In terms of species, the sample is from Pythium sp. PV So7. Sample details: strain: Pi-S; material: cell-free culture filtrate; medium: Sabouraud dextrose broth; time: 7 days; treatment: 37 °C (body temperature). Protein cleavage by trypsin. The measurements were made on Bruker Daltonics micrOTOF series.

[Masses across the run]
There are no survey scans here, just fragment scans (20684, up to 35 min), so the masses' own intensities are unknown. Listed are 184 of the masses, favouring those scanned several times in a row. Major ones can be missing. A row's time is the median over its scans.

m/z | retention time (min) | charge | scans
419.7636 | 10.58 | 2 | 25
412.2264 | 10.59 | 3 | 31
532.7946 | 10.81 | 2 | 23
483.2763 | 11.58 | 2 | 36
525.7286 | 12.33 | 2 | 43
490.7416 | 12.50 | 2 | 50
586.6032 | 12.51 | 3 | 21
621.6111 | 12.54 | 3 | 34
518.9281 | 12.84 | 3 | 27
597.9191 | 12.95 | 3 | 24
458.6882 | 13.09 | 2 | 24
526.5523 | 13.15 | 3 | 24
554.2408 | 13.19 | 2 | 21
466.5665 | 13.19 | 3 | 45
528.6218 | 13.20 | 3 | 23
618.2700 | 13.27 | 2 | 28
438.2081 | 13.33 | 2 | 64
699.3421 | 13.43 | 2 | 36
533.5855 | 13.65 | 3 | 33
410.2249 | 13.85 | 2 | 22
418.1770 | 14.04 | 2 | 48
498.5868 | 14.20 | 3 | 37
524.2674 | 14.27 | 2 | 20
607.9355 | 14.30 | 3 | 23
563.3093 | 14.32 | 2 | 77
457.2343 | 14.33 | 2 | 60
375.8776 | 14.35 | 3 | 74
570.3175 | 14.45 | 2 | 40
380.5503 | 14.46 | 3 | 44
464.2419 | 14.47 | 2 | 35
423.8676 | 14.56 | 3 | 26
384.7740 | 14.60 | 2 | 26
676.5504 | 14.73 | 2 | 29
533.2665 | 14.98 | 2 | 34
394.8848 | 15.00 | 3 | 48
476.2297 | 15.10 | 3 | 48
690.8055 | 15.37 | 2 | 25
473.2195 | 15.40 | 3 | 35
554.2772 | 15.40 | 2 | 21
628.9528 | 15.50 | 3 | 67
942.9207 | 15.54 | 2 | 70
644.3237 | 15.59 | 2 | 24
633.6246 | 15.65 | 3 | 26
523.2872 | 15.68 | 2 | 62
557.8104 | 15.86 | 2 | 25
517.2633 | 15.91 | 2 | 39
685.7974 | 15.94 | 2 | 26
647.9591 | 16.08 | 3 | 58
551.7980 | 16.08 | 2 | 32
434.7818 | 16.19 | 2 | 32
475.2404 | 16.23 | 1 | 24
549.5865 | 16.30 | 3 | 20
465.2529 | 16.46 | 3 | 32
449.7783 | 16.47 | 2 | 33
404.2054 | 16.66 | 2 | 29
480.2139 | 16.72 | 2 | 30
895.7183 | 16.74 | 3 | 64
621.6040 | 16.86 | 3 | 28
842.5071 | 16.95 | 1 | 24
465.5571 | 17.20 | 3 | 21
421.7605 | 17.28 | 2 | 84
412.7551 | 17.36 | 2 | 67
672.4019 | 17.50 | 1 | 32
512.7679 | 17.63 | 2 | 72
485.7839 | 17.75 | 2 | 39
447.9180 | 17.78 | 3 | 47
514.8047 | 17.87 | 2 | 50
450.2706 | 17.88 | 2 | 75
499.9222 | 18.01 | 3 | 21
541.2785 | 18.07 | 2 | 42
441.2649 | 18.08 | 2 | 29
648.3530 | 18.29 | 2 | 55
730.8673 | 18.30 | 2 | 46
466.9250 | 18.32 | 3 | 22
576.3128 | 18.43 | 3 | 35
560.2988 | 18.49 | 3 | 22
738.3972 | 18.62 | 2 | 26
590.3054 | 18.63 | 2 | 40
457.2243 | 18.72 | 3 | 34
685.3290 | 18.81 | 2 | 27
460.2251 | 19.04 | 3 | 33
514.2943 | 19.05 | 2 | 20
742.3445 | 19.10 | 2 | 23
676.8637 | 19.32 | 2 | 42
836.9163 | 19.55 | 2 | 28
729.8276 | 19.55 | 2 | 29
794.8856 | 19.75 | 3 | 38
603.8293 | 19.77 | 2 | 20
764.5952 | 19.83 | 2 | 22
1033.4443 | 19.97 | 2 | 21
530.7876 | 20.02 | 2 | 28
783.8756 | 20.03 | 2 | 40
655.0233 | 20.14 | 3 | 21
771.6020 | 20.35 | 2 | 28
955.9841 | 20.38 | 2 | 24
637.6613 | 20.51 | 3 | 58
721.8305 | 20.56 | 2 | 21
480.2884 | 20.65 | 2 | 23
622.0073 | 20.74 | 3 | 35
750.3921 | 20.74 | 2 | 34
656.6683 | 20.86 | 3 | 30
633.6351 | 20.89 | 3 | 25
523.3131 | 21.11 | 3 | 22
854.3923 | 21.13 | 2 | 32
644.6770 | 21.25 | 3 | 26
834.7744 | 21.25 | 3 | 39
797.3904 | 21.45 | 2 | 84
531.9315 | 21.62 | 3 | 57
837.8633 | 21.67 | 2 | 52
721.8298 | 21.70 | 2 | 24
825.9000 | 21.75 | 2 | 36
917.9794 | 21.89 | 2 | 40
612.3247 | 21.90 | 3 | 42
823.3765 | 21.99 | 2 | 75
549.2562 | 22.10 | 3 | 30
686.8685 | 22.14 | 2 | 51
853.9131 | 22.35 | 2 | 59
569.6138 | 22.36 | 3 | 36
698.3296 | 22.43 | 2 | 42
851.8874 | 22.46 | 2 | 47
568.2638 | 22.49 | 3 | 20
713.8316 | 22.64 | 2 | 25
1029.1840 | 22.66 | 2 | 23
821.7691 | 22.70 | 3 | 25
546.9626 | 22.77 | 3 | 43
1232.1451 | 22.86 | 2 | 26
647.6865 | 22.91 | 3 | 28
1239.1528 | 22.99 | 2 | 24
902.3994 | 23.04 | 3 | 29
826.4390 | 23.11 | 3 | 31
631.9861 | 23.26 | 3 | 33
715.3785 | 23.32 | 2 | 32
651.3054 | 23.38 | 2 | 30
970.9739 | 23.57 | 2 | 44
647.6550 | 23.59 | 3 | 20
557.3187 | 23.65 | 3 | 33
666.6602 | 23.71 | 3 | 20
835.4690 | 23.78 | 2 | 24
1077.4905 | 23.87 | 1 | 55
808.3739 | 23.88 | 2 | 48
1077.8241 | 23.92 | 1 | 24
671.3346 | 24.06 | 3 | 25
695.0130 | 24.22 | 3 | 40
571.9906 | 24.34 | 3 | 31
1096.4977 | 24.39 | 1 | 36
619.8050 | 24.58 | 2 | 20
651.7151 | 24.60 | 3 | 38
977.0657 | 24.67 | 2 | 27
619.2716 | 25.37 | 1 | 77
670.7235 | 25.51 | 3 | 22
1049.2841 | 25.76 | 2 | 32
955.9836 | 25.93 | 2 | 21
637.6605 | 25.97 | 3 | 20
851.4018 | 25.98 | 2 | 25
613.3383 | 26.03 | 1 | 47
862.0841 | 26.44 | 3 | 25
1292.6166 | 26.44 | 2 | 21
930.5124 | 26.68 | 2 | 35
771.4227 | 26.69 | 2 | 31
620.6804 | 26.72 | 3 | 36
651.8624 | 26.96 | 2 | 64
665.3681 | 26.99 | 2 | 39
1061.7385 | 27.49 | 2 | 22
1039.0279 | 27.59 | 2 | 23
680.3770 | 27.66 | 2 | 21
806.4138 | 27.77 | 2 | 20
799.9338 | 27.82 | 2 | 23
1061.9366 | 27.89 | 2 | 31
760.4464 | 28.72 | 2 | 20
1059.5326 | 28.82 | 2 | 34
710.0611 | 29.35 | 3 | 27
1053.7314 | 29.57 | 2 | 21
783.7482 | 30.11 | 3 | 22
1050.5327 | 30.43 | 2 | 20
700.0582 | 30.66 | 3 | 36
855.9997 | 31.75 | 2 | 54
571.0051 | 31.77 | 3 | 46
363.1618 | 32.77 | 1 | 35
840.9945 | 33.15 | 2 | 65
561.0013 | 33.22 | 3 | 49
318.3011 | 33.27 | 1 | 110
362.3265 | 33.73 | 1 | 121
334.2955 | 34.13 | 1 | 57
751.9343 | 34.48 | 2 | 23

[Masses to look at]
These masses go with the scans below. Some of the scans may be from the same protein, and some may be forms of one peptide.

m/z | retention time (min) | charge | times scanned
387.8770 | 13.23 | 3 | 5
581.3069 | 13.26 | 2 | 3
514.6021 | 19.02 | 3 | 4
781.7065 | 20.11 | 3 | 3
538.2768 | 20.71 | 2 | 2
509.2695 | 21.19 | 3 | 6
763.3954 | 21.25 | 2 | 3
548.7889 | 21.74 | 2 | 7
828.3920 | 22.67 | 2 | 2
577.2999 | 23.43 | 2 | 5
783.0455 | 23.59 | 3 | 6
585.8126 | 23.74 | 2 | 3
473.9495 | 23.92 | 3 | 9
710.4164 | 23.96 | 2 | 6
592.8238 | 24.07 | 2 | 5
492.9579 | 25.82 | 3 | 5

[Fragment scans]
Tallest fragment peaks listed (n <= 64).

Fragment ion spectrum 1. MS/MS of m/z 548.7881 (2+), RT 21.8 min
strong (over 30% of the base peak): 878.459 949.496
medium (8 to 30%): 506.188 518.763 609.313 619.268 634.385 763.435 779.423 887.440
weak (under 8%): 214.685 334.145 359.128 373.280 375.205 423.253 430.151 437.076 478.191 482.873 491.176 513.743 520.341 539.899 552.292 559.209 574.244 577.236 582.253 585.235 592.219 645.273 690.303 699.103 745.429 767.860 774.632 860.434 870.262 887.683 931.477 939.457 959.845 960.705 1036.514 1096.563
Top hit: FADENFLLK 99%
From: Peptidyl-prolyl cis-trans isomerase (P43SY_004332, A0AAD5LTR3, Pythium insidiosum)
Assigned peaks: 334.15: b3 | 373.28: y3 | 506.19: int. DENF | 520.34: y4 | 559.21: b5-H2O | 577.24: b5 | 634.39: y5 | 745.43: y6-H2O | 763.44: y6 | 878.46: y7 | 931.48: y8-H2O | 949.50: y8 | 1096.56: precursor

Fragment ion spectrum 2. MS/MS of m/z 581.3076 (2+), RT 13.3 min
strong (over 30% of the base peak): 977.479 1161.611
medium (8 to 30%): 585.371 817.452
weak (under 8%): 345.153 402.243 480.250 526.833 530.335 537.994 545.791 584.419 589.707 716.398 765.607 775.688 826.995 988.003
Top hit: ALC(cam)TGEKGVGR(me) 70%; or ALC(cam)TGEK(me)GVGR 15%; or something unlisted 15%
Same sequence; the site is what is uncertain.
From: Peptidyl-prolyl cis-trans isomerase (P43SY_004332, A0AAD5LTR3, Pythium insidiosum)
Assigned peaks, assuming the first: 345.15: b3 | 402.24: y4 | 530.34: y5 | 545.79: y10^2+ | 716.40: y7 | 817.45: y8 | 977.48: y9

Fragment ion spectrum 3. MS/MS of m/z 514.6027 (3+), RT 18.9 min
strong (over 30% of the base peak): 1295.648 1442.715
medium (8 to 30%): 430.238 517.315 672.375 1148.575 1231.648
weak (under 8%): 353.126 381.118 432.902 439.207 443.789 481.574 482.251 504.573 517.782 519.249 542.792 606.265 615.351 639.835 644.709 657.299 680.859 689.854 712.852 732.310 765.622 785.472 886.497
Top hit: VFFDM(ox)TLGGKPTGR 99%
From: Peptidyl-prolyl cis-trans isomerase (P43SY_004332, A0AAD5LTR3, Pythium insidiosum)
Assigned peaks: 430.24: y4 | 481.57: y13^3+ | 615.35: y6 | 672.38: y7 | 712.85: y13-H2O^2+ | 785.47: y8 | 886.50: y9 | 1148.58: y11 | 1231.65: y12-CH4SO | 1295.65: y12 | 1442.72: y13

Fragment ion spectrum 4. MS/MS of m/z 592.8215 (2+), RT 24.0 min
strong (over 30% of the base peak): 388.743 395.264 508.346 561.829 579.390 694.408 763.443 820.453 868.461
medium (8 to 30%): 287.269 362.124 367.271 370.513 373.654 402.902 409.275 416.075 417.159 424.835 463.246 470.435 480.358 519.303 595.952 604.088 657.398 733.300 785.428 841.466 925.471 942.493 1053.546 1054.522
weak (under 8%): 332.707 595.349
Top hit: VPVVIADC(pam)GQL 85%; or something unlisted 15%
From: Peptidyl-prolyl cis-trans isomerase (P43SY_004332, A0AAD5LTR3, Pythium insidiosum)
Assigned peaks: 367.27: a4 | 395.26: b4 | 508.35: b5 | 579.39: b6 | 694.41: b7 | 868.46: b8 | 925.47: b9 | 1053.55: b10

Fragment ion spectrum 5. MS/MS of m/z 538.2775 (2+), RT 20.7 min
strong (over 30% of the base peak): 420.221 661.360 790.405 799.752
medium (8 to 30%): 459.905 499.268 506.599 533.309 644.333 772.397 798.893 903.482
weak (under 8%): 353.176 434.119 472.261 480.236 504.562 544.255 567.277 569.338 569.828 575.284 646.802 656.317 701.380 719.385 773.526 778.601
Top hit: GDIEQLWSK 99%
From: Thioredoxin domain-containing protein (P43SY_005165, A0AAD5M4Y7, Pythium insidiosum)
Assigned peaks: 420.22: y3 | 533.31: y4 | 644.33: y5-NH3 | 656.32: b6 | 661.36: y5 | 772.40: y6-H2O | 790.41: y6 | 903.48: y7

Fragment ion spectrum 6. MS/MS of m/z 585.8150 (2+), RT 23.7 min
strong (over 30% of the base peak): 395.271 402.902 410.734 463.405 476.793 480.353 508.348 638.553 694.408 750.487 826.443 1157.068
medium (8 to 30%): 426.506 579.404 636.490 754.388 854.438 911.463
Compared with scan 4, the neutral mass is about 14.01 Da lighter. The peaks in common include scan 4's b4, b5 and b7. Moved by the same mass: scan 4's b8 to 854.44, b9 to 911.46.
Top hit: VPVVIADC(cam)GQL 98%
From: Peptidyl-prolyl cis-trans isomerase (P43SY_004332, A0AAD5LTR3, Pythium insidiosum)
Assigned peaks: 395.27: b4 | 480.35: a5 | 508.35: b5 | 694.41: b7 | 826.44: a8 | 854.44: b8 | 911.46: b9

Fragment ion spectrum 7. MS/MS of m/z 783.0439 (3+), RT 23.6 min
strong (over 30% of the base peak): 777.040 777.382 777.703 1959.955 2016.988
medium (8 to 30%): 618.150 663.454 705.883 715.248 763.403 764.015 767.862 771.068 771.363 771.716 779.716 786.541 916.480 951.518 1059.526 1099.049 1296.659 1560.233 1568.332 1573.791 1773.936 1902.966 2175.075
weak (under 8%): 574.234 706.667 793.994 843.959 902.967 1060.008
Top hit: GN(deam)GTGGESIYGEKFADENFLLK 70%; or something unlisted 30%
From: Peptidyl-prolyl cis-trans isomerase (P43SY_004332, A0AAD5LTR3, Pythium insidiosum), if the peptide is right
Assigned peaks: 777.04: precursor-H2O^3+ | 1059.53: y19^2+ | 1573.79: y13 | 1773.94: y15 | 1902.97: y16 | 1959.96: y17 | 2016.99: y18 | 2175.08: y20

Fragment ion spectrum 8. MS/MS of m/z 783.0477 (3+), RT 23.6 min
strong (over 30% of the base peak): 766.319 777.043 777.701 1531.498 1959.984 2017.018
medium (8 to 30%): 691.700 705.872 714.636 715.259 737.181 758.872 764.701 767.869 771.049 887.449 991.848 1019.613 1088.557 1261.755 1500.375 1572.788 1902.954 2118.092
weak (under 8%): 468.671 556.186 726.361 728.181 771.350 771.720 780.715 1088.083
Top hit: GN(deam)GTGGESIYGEKFADENFLLK 45%; or GNGTGGESIYGEKFADENFLLK with an M+1 precursor 15%; or something unlisted 40%
The 1 Da shift has two readings: isotope or deamidation.
From: Peptidyl-prolyl cis-trans isomerase (P43SY_004332, A0AAD5LTR3, Pythium insidiosum), if the peptide is right
Assigned peaks, assuming the first: 705.87: y12^2+ | 777.04: precursor-H2O^3+ | 887.45: y15^2+ | 1902.95: y16 | 1959.98: y17 | 2017.02: y18 | 2118.09: y19

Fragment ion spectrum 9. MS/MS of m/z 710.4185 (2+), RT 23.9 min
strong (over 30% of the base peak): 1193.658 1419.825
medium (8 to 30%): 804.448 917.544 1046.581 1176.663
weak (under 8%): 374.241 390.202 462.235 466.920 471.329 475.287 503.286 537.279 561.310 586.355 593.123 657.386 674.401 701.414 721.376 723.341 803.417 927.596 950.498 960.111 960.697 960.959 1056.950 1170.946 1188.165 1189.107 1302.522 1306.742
Top hit: IIFELFADKVPK 99%
From: Peptidyl-prolyl cis-trans isomerase (P43SY_004332, A0AAD5LTR3, Pythium insidiosum)
Assigned peaks: 374.24: b3 | 390.20: int. IFE | 462.24: int. FADK | 471.33: y4 | 475.29: a4 | 503.29: b4 | 586.36: y5 | 657.39: y6 | 701.41: precursor-H2O^2+ | 804.45: y7 | 917.54: y8 | 1046.58: y9 | 1176.66: b10 | 1193.66: y10 | 1306.74: y11 | 1419.83: precursor

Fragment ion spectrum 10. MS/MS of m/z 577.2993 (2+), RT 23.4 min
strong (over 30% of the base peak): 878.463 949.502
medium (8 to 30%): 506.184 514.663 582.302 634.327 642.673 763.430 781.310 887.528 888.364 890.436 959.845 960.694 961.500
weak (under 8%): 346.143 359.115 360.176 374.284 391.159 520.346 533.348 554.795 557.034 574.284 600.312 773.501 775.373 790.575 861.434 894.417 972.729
Compared with scan 1, this peptide measures about 57.02 Da heavier. The peaks in common include that scan's y4, y6, y7 and y8. Shifted by that mass: scan 1's b3 to 391.16.
Top hit: (cam)-FADENFLLK 85%; or something unlisted 15%
From: Peptidyl-prolyl cis-trans isomerase (P43SY_004332, A0AAD5LTR3, Pythium insidiosum)
Assigned peaks: 359.12: int. DEN | 391.16: b3 | 506.18: int. DENF | 520.35: y4 | 763.43: y6 | 781.31: b6 | 861.43: y7-NH3 | 878.46: y7 | 949.50: y8

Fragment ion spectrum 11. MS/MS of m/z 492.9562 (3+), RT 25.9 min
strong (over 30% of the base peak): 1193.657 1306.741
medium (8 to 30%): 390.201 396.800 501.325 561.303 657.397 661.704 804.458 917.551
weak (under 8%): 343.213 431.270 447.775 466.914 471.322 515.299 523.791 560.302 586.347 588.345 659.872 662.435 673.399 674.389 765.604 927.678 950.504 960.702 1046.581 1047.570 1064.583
Relative to scan 9, the neutral mass is about 57.02 Da heavier. Shared peaks include scan 9's y4, y5, y6, y7, y8, y9, y10 and y11. Shifted by that mass: scan 9's b3 to 431.27, b4 to 560.30.
Top hit: (cam)-IIFELFADKVPK 80%; or something unlisted 20%
From: Peptidyl-prolyl cis-trans isomerase (P43SY_004332, A0AAD5LTR3, Pythium insidiosum), if the peptide is right
Assigned peaks: 390.20: int. IFE | 431.27: b3 | 471.32: y4 | 523.79: y9^2+ | 560.30: b4 | 586.35: y5 | 657.40: y6 | 673.40: b5 | 804.46: y7 | 917.55: y8 | 1046.58: y9 | 1193.66: y10 | 1306.74: y11

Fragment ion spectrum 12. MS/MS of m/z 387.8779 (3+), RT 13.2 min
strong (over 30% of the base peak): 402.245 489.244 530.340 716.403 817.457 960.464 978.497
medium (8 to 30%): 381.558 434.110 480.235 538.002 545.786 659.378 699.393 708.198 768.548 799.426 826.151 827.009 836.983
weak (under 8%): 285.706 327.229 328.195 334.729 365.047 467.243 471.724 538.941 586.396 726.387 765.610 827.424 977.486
Top hit: ALC(cam)TGEKGVGR(me) 80%; or ALC(cam)TGEK(me)GVGR 5%; or something unlisted 15%
Same sequence; the site is what is uncertain.
From: Peptidyl-prolyl cis-trans isomerase (P43SY_004332, A0AAD5LTR3, Pythium insidiosum)
Assigned peaks, assuming the first: 328.20: y3-NH3 | 402.25: y4 | 480.24: y9-H2O^2+ | 489.24: y9^2+ | 530.34: y5 | 545.79: y10^2+ | 659.38: y6 | 716.40: y7 | 817.46: y8 | 960.46: y9-NH3 | 977.49: y9

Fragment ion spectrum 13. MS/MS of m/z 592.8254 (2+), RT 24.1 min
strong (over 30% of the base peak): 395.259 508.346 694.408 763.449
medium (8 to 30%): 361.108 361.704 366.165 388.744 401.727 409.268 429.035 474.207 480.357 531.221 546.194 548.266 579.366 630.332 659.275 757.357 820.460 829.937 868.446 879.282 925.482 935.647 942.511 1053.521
Same precursor as scan 4 and at about the same time. The peaks in common include that scan's b4, b5, b7, b8 and b9.
Top hit: VPVVIADC(pam)GQL 85%; or something unlisted 15%
From: Peptidyl-prolyl cis-trans isomerase (P43SY_004332, A0AAD5LTR3, Pythium insidiosum)
Assigned peaks: 395.26: b4 | 474.21: y4-NH3 | 508.35: b5 | 659.28: y6-H2O | 694.41: b7 | 868.45: b8 | 925.48: b9 | 1053.52: b10

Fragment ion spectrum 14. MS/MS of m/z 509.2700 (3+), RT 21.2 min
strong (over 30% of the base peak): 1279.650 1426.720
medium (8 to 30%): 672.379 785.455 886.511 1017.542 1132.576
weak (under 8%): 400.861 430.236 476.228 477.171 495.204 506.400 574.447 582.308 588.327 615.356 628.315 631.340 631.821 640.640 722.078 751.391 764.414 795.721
Compared with scan 3, the neutral mass is about 16.00 Da lighter. Recurring here: scan 3's y4, y6, y7, y8 and y9. Moved by the same mass: that scan's y11 to 1132.58, y12 to 1279.65, y13 to 1426.72.
Top hit: VFFDMTLGGKPTGR 99%
From: Peptidyl-prolyl cis-trans isomerase (P43SY_004332, A0AAD5LTR3, Pythium insidiosum)
Assigned peaks: 430.24: y4 | 615.36: y6 | 631.82: y12-NH3^2+ | 672.38: y7 | 785.46: y8 | 886.51: y9 | 1017.54: y10 | 1132.58: y11 | 1279.65: y12 | 1426.72: y13

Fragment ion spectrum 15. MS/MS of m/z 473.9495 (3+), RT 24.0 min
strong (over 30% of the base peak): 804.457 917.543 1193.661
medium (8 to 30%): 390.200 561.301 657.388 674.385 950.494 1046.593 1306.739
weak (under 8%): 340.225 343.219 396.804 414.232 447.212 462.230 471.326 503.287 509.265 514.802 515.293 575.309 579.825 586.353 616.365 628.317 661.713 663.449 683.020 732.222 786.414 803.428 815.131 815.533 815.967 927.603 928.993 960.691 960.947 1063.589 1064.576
Same neutral mass as scan 9, at another charge and at about the same time. Shared peaks include that scan's y4, y5, y6, y7, y8, y9, y10 and y11.
Top hit: IIFELFADKVPK 99%
From: Peptidyl-prolyl cis-trans isomerase (P43SY_004332, A0AAD5LTR3, Pythium insidiosum)
Assigned peaks: 390.20: int. IFE | 414.23: int. ADKV | 462.23: int. FADK | 471.33: y4 | 503.29: b4 | 514.80: y9-H2O^2+ | 515.29: y9-NH3^2+ | 579.83: b10-H2O^2+ | 586.35: y5 | 616.37: b5 | 657.39: y6 | 804.46: y7 | 917.54: y8 | 1046.59: y9 | 1193.66: y10 | 1306.74: y11

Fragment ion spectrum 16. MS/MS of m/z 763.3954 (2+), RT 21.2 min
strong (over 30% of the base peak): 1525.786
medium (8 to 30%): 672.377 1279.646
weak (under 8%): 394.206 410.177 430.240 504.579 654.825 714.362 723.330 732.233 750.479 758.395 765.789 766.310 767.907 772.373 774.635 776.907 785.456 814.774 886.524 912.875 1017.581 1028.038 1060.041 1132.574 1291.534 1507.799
The same neutral mass as scan 14, at another charge and at about the same time. The peaks in common include scan 14's y4, y7, y8, y11 and y12.
Top hit: VFFDMTLGGKPTGR 90%
From: Peptidyl-prolyl cis-trans isomerase (P43SY_004332, A0AAD5LTR3, Pythium insidiosum)
Assigned peaks: 430.24: y4 | 672.38: y7 | 785.46: y8 | 1132.57: y11 | 1279.65: y12 | 1525.79: precursor

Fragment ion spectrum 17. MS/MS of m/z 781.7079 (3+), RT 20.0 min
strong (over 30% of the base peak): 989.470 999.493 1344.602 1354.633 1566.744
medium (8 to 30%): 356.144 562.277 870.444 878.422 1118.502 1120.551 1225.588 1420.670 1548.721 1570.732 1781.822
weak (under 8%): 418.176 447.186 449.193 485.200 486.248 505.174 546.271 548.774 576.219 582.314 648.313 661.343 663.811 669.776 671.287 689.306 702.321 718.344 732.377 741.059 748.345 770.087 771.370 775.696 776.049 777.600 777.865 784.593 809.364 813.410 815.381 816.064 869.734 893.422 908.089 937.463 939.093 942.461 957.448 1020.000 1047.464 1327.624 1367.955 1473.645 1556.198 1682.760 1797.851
Top hit: C(cam)SLKPGARAPEEPC(cam)EVIC(cam)NR 40%; or something unlisted 60%
Assigned peaks: 449.19: y3 | 562.28: y4 | 661.34: y5 | 775.70: precursor-H2O^3+ | 815.38: y13^2+ | 870.44: b8 | 1047.46: y8 | 1473.65: y12 | 1682.76: b15 | 1781.82: b16

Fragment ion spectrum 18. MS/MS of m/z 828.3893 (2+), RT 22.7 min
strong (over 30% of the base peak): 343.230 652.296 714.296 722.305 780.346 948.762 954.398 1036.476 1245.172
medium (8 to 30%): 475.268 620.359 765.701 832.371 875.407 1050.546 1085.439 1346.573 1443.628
Top hit: VIPNFMC(pam)QGGDFTR 40%; or something unlisted 60%
From: Peptidyl-prolyl cis-trans isomerase (P43SY_004332, A0AAD5LTR3, Pythium insidiosum), if the peptide is right
Assigned peaks: 652.30: y6 | 722.31: y12^2+ | 780.35: y7 | 954.40: y8 | 1085.44: y9 | 1346.57: y11 | 1443.63: y12

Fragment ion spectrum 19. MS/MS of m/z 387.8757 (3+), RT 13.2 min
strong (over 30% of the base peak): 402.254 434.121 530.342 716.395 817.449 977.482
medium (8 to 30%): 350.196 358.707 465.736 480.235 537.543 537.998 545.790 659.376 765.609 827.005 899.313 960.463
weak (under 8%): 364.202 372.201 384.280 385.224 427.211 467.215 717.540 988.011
Top hit: ALC(cam)TGEK(me)GVGR 75%; or ALC(cam)TGEKGVGR(me) 5%; or something unlisted 20%
Same sequence; the site is what is uncertain.
From: Peptidyl-prolyl cis-trans isomerase (P43SY_004332, A0AAD5LTR3, Pythium insidiosum), if the peptide is right
Assigned peaks, assuming the first: 350.20: y7-NH3^2+ | 358.71: y7^2+ | 465.74: b9^2+ | 480.24: y9-H2O^2+ | 530.34: y5 | 545.79: y10^2+ | 659.38: y6 | 716.40: y7 | 817.45: y8 | 960.46: y9-NH3 | 977.48: y9

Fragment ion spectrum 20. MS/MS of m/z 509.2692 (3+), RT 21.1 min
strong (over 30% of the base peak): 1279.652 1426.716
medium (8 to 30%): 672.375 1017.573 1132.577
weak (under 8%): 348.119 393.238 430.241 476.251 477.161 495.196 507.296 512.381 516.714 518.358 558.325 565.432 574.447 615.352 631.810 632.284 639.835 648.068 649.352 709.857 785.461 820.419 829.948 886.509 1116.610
The same precursor as scan 14 and at about the same time. Recurring here: that scan's y4, y6, y7, y8, y9, y11, y12 and y13.
Top hit: VFFDMTLGGKPTGR 99%
From: Peptidyl-prolyl cis-trans isomerase (P43SY_004332, A0AAD5LTR3, Pythium insidiosum)
Assigned peaks: 393.24: y8^2+ | 430.24: y4 | 558.33: y5 | 615.35: y6 | 631.81: y12-NH3^2+ | 672.38: y7 | 785.46: y8 | 886.51: y9 | 1132.58: y11 | 1279.65: y12 | 1426.72: y13

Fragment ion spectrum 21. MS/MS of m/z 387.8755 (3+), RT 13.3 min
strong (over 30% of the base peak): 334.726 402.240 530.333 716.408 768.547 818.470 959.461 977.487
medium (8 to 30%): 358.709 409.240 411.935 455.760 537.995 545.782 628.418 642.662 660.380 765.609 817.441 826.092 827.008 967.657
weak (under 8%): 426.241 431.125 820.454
Top hit: ALC(cam)TGEKGVGR(me) 70%; or ALC(cam)TGEK(me)GVGR 15%; or something unlisted 15%
Same sequence; the site is what is uncertain.
From: Peptidyl-prolyl cis-trans isomerase (P43SY_004332, A0AAD5LTR3, Pythium insidiosum)
Assigned peaks, assuming the first: 358.71: y7^2+ | 402.24: y4 | 530.33: y5 | 545.78: y10^2+ | 716.41: y7 | 817.44: y8 | 959.46: y9-H2O | 977.49: y9

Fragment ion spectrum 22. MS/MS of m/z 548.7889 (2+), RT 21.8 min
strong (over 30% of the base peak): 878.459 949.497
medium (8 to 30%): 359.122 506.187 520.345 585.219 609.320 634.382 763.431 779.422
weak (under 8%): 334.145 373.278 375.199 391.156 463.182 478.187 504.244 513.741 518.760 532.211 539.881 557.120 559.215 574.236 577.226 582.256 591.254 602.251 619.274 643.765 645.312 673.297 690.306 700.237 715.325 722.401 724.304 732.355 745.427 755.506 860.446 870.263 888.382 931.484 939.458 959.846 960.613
The same precursor as scan 1 and at about the same time. Shared peaks include scan 1's b3, b5, y3, y4, y5, y6, y7 and y8.
Top hit: FADENFLLK 99%
From: Peptidyl-prolyl cis-trans isomerase (P43SY_004332, A0AAD5LTR3, Pythium insidiosum)
Assigned peaks: 334.15: b3 | 359.12: int. DEN | 373.28: y3 | 375.20: int. NFL | 463.18: b4 | 504.24: int. ENFL | 506.19: int. DENF | 520.35: y4 | 559.22: b5-H2O | 577.23: b5 | 634.38: y5 | 724.30: b6 | 745.43: y6-H2O | 763.43: y6 | 860.45: y7-H2O | 878.46: y7 | 931.48: y8-H2O | 949.50: y8

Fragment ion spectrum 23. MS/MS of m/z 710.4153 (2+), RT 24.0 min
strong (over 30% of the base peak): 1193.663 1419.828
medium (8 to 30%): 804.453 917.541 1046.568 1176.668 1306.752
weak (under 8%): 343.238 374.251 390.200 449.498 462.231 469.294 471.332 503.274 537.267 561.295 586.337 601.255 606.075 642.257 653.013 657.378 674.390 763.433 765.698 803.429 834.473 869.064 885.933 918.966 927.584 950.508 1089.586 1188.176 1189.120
Same precursor as scan 9 and at about the same time. The peaks in common include scan 9's b3, b10, y4, y7, y8, y9, y10 and y11.
Top hit: IIFELFADKVPK 99%
From: Peptidyl-prolyl cis-trans isomerase (P43SY_004332, A0AAD5LTR3, Pythium insidiosum)
Assigned peaks: 343.24: y3 | 374.25: b3 | 390.20: int. IFE | 471.33: y4 | 763.43: b6 | 804.45: y7 | 834.47: b7 | 917.54: y8 | 1046.57: y9 | 1176.67: b10 | 1193.66: y10 | 1306.75: y11 | 1419.83: precursor

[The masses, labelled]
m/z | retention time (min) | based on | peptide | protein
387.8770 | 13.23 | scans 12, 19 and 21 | ALC(cam)TGEKGVGR(me) (site uncertain) | Peptidyl-prolyl cis-trans isomerase (A0AAD5LTR3)
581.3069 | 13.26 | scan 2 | ALC(cam)TGEKGVGR(me) (site uncertain) | Peptidyl-prolyl cis-trans isomerase (A0AAD5LTR3)
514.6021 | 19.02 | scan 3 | VFFDM(ox)TLGGKPTGR | Peptidyl-prolyl cis-trans isomerase (A0AAD5LTR3)
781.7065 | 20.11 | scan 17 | C(cam)SLKPGARAPEEPC(cam)EVIC(cam)NR (only a guess) | -
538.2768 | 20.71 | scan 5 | GDIEQLWSK | Thioredoxin domain-containing protein (A0AAD5M4Y7)
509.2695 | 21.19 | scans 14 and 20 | VFFDMTLGGKPTGR | Peptidyl-prolyl cis-trans isomerase (A0AAD5LTR3)
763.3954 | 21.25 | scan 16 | VFFDMTLGGKPTGR | Peptidyl-prolyl cis-trans isomerase (A0AAD5LTR3)
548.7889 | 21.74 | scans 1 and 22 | FADENFLLK | Peptidyl-prolyl cis-trans isomerase (A0AAD5LTR3)
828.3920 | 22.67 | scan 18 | VIPNFMC(pam)QGGDFTR (only a guess) | Peptidyl-prolyl cis-trans isomerase (A0AAD5LTR3), if the peptide is right
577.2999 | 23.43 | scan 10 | (cam)-FADENFLLK | Peptidyl-prolyl cis-trans isomerase (A0AAD5LTR3)
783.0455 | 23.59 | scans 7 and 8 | GN(deam)GTGGESIYGEKFADENFLLK (uncertain) | Peptidyl-prolyl cis-trans isomerase (A0AAD5LTR3), if the peptide is right
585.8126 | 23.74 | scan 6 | VPVVIADC(cam)GQL | Peptidyl-prolyl cis-trans isomerase (A0AAD5LTR3)
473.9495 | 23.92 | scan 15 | IIFELFADKVPK | Peptidyl-prolyl cis-trans isomerase (A0AAD5LTR3)
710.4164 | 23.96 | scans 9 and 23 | IIFELFADKVPK | Peptidyl-prolyl cis-trans isomerase (A0AAD5LTR3)
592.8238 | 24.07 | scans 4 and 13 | VPVVIADC(pam)GQL | Peptidyl-prolyl cis-trans isomerase (A0AAD5LTR3)
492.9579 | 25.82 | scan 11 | (cam)-IIFELFADKVPK (uncertain) | Peptidyl-prolyl cis-trans isomerase (A0AAD5LTR3), if the peptide is right

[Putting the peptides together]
- Scans 1, 2, 3, 4, 6, 9, 10, 12, 13, 14, 15, 16, 20, 21, 22 and 23: 5 peptides of Peptidyl-prolyl cis-trans isomerase (P43SY_004332, A0AAD5LTR3, Pythium insidiosum). These scans cover residues 6-31, 38-48, 90-98 and 161-171 of its 171 residues. Scans 7, 8, 11, 18 and 19 may belong here too.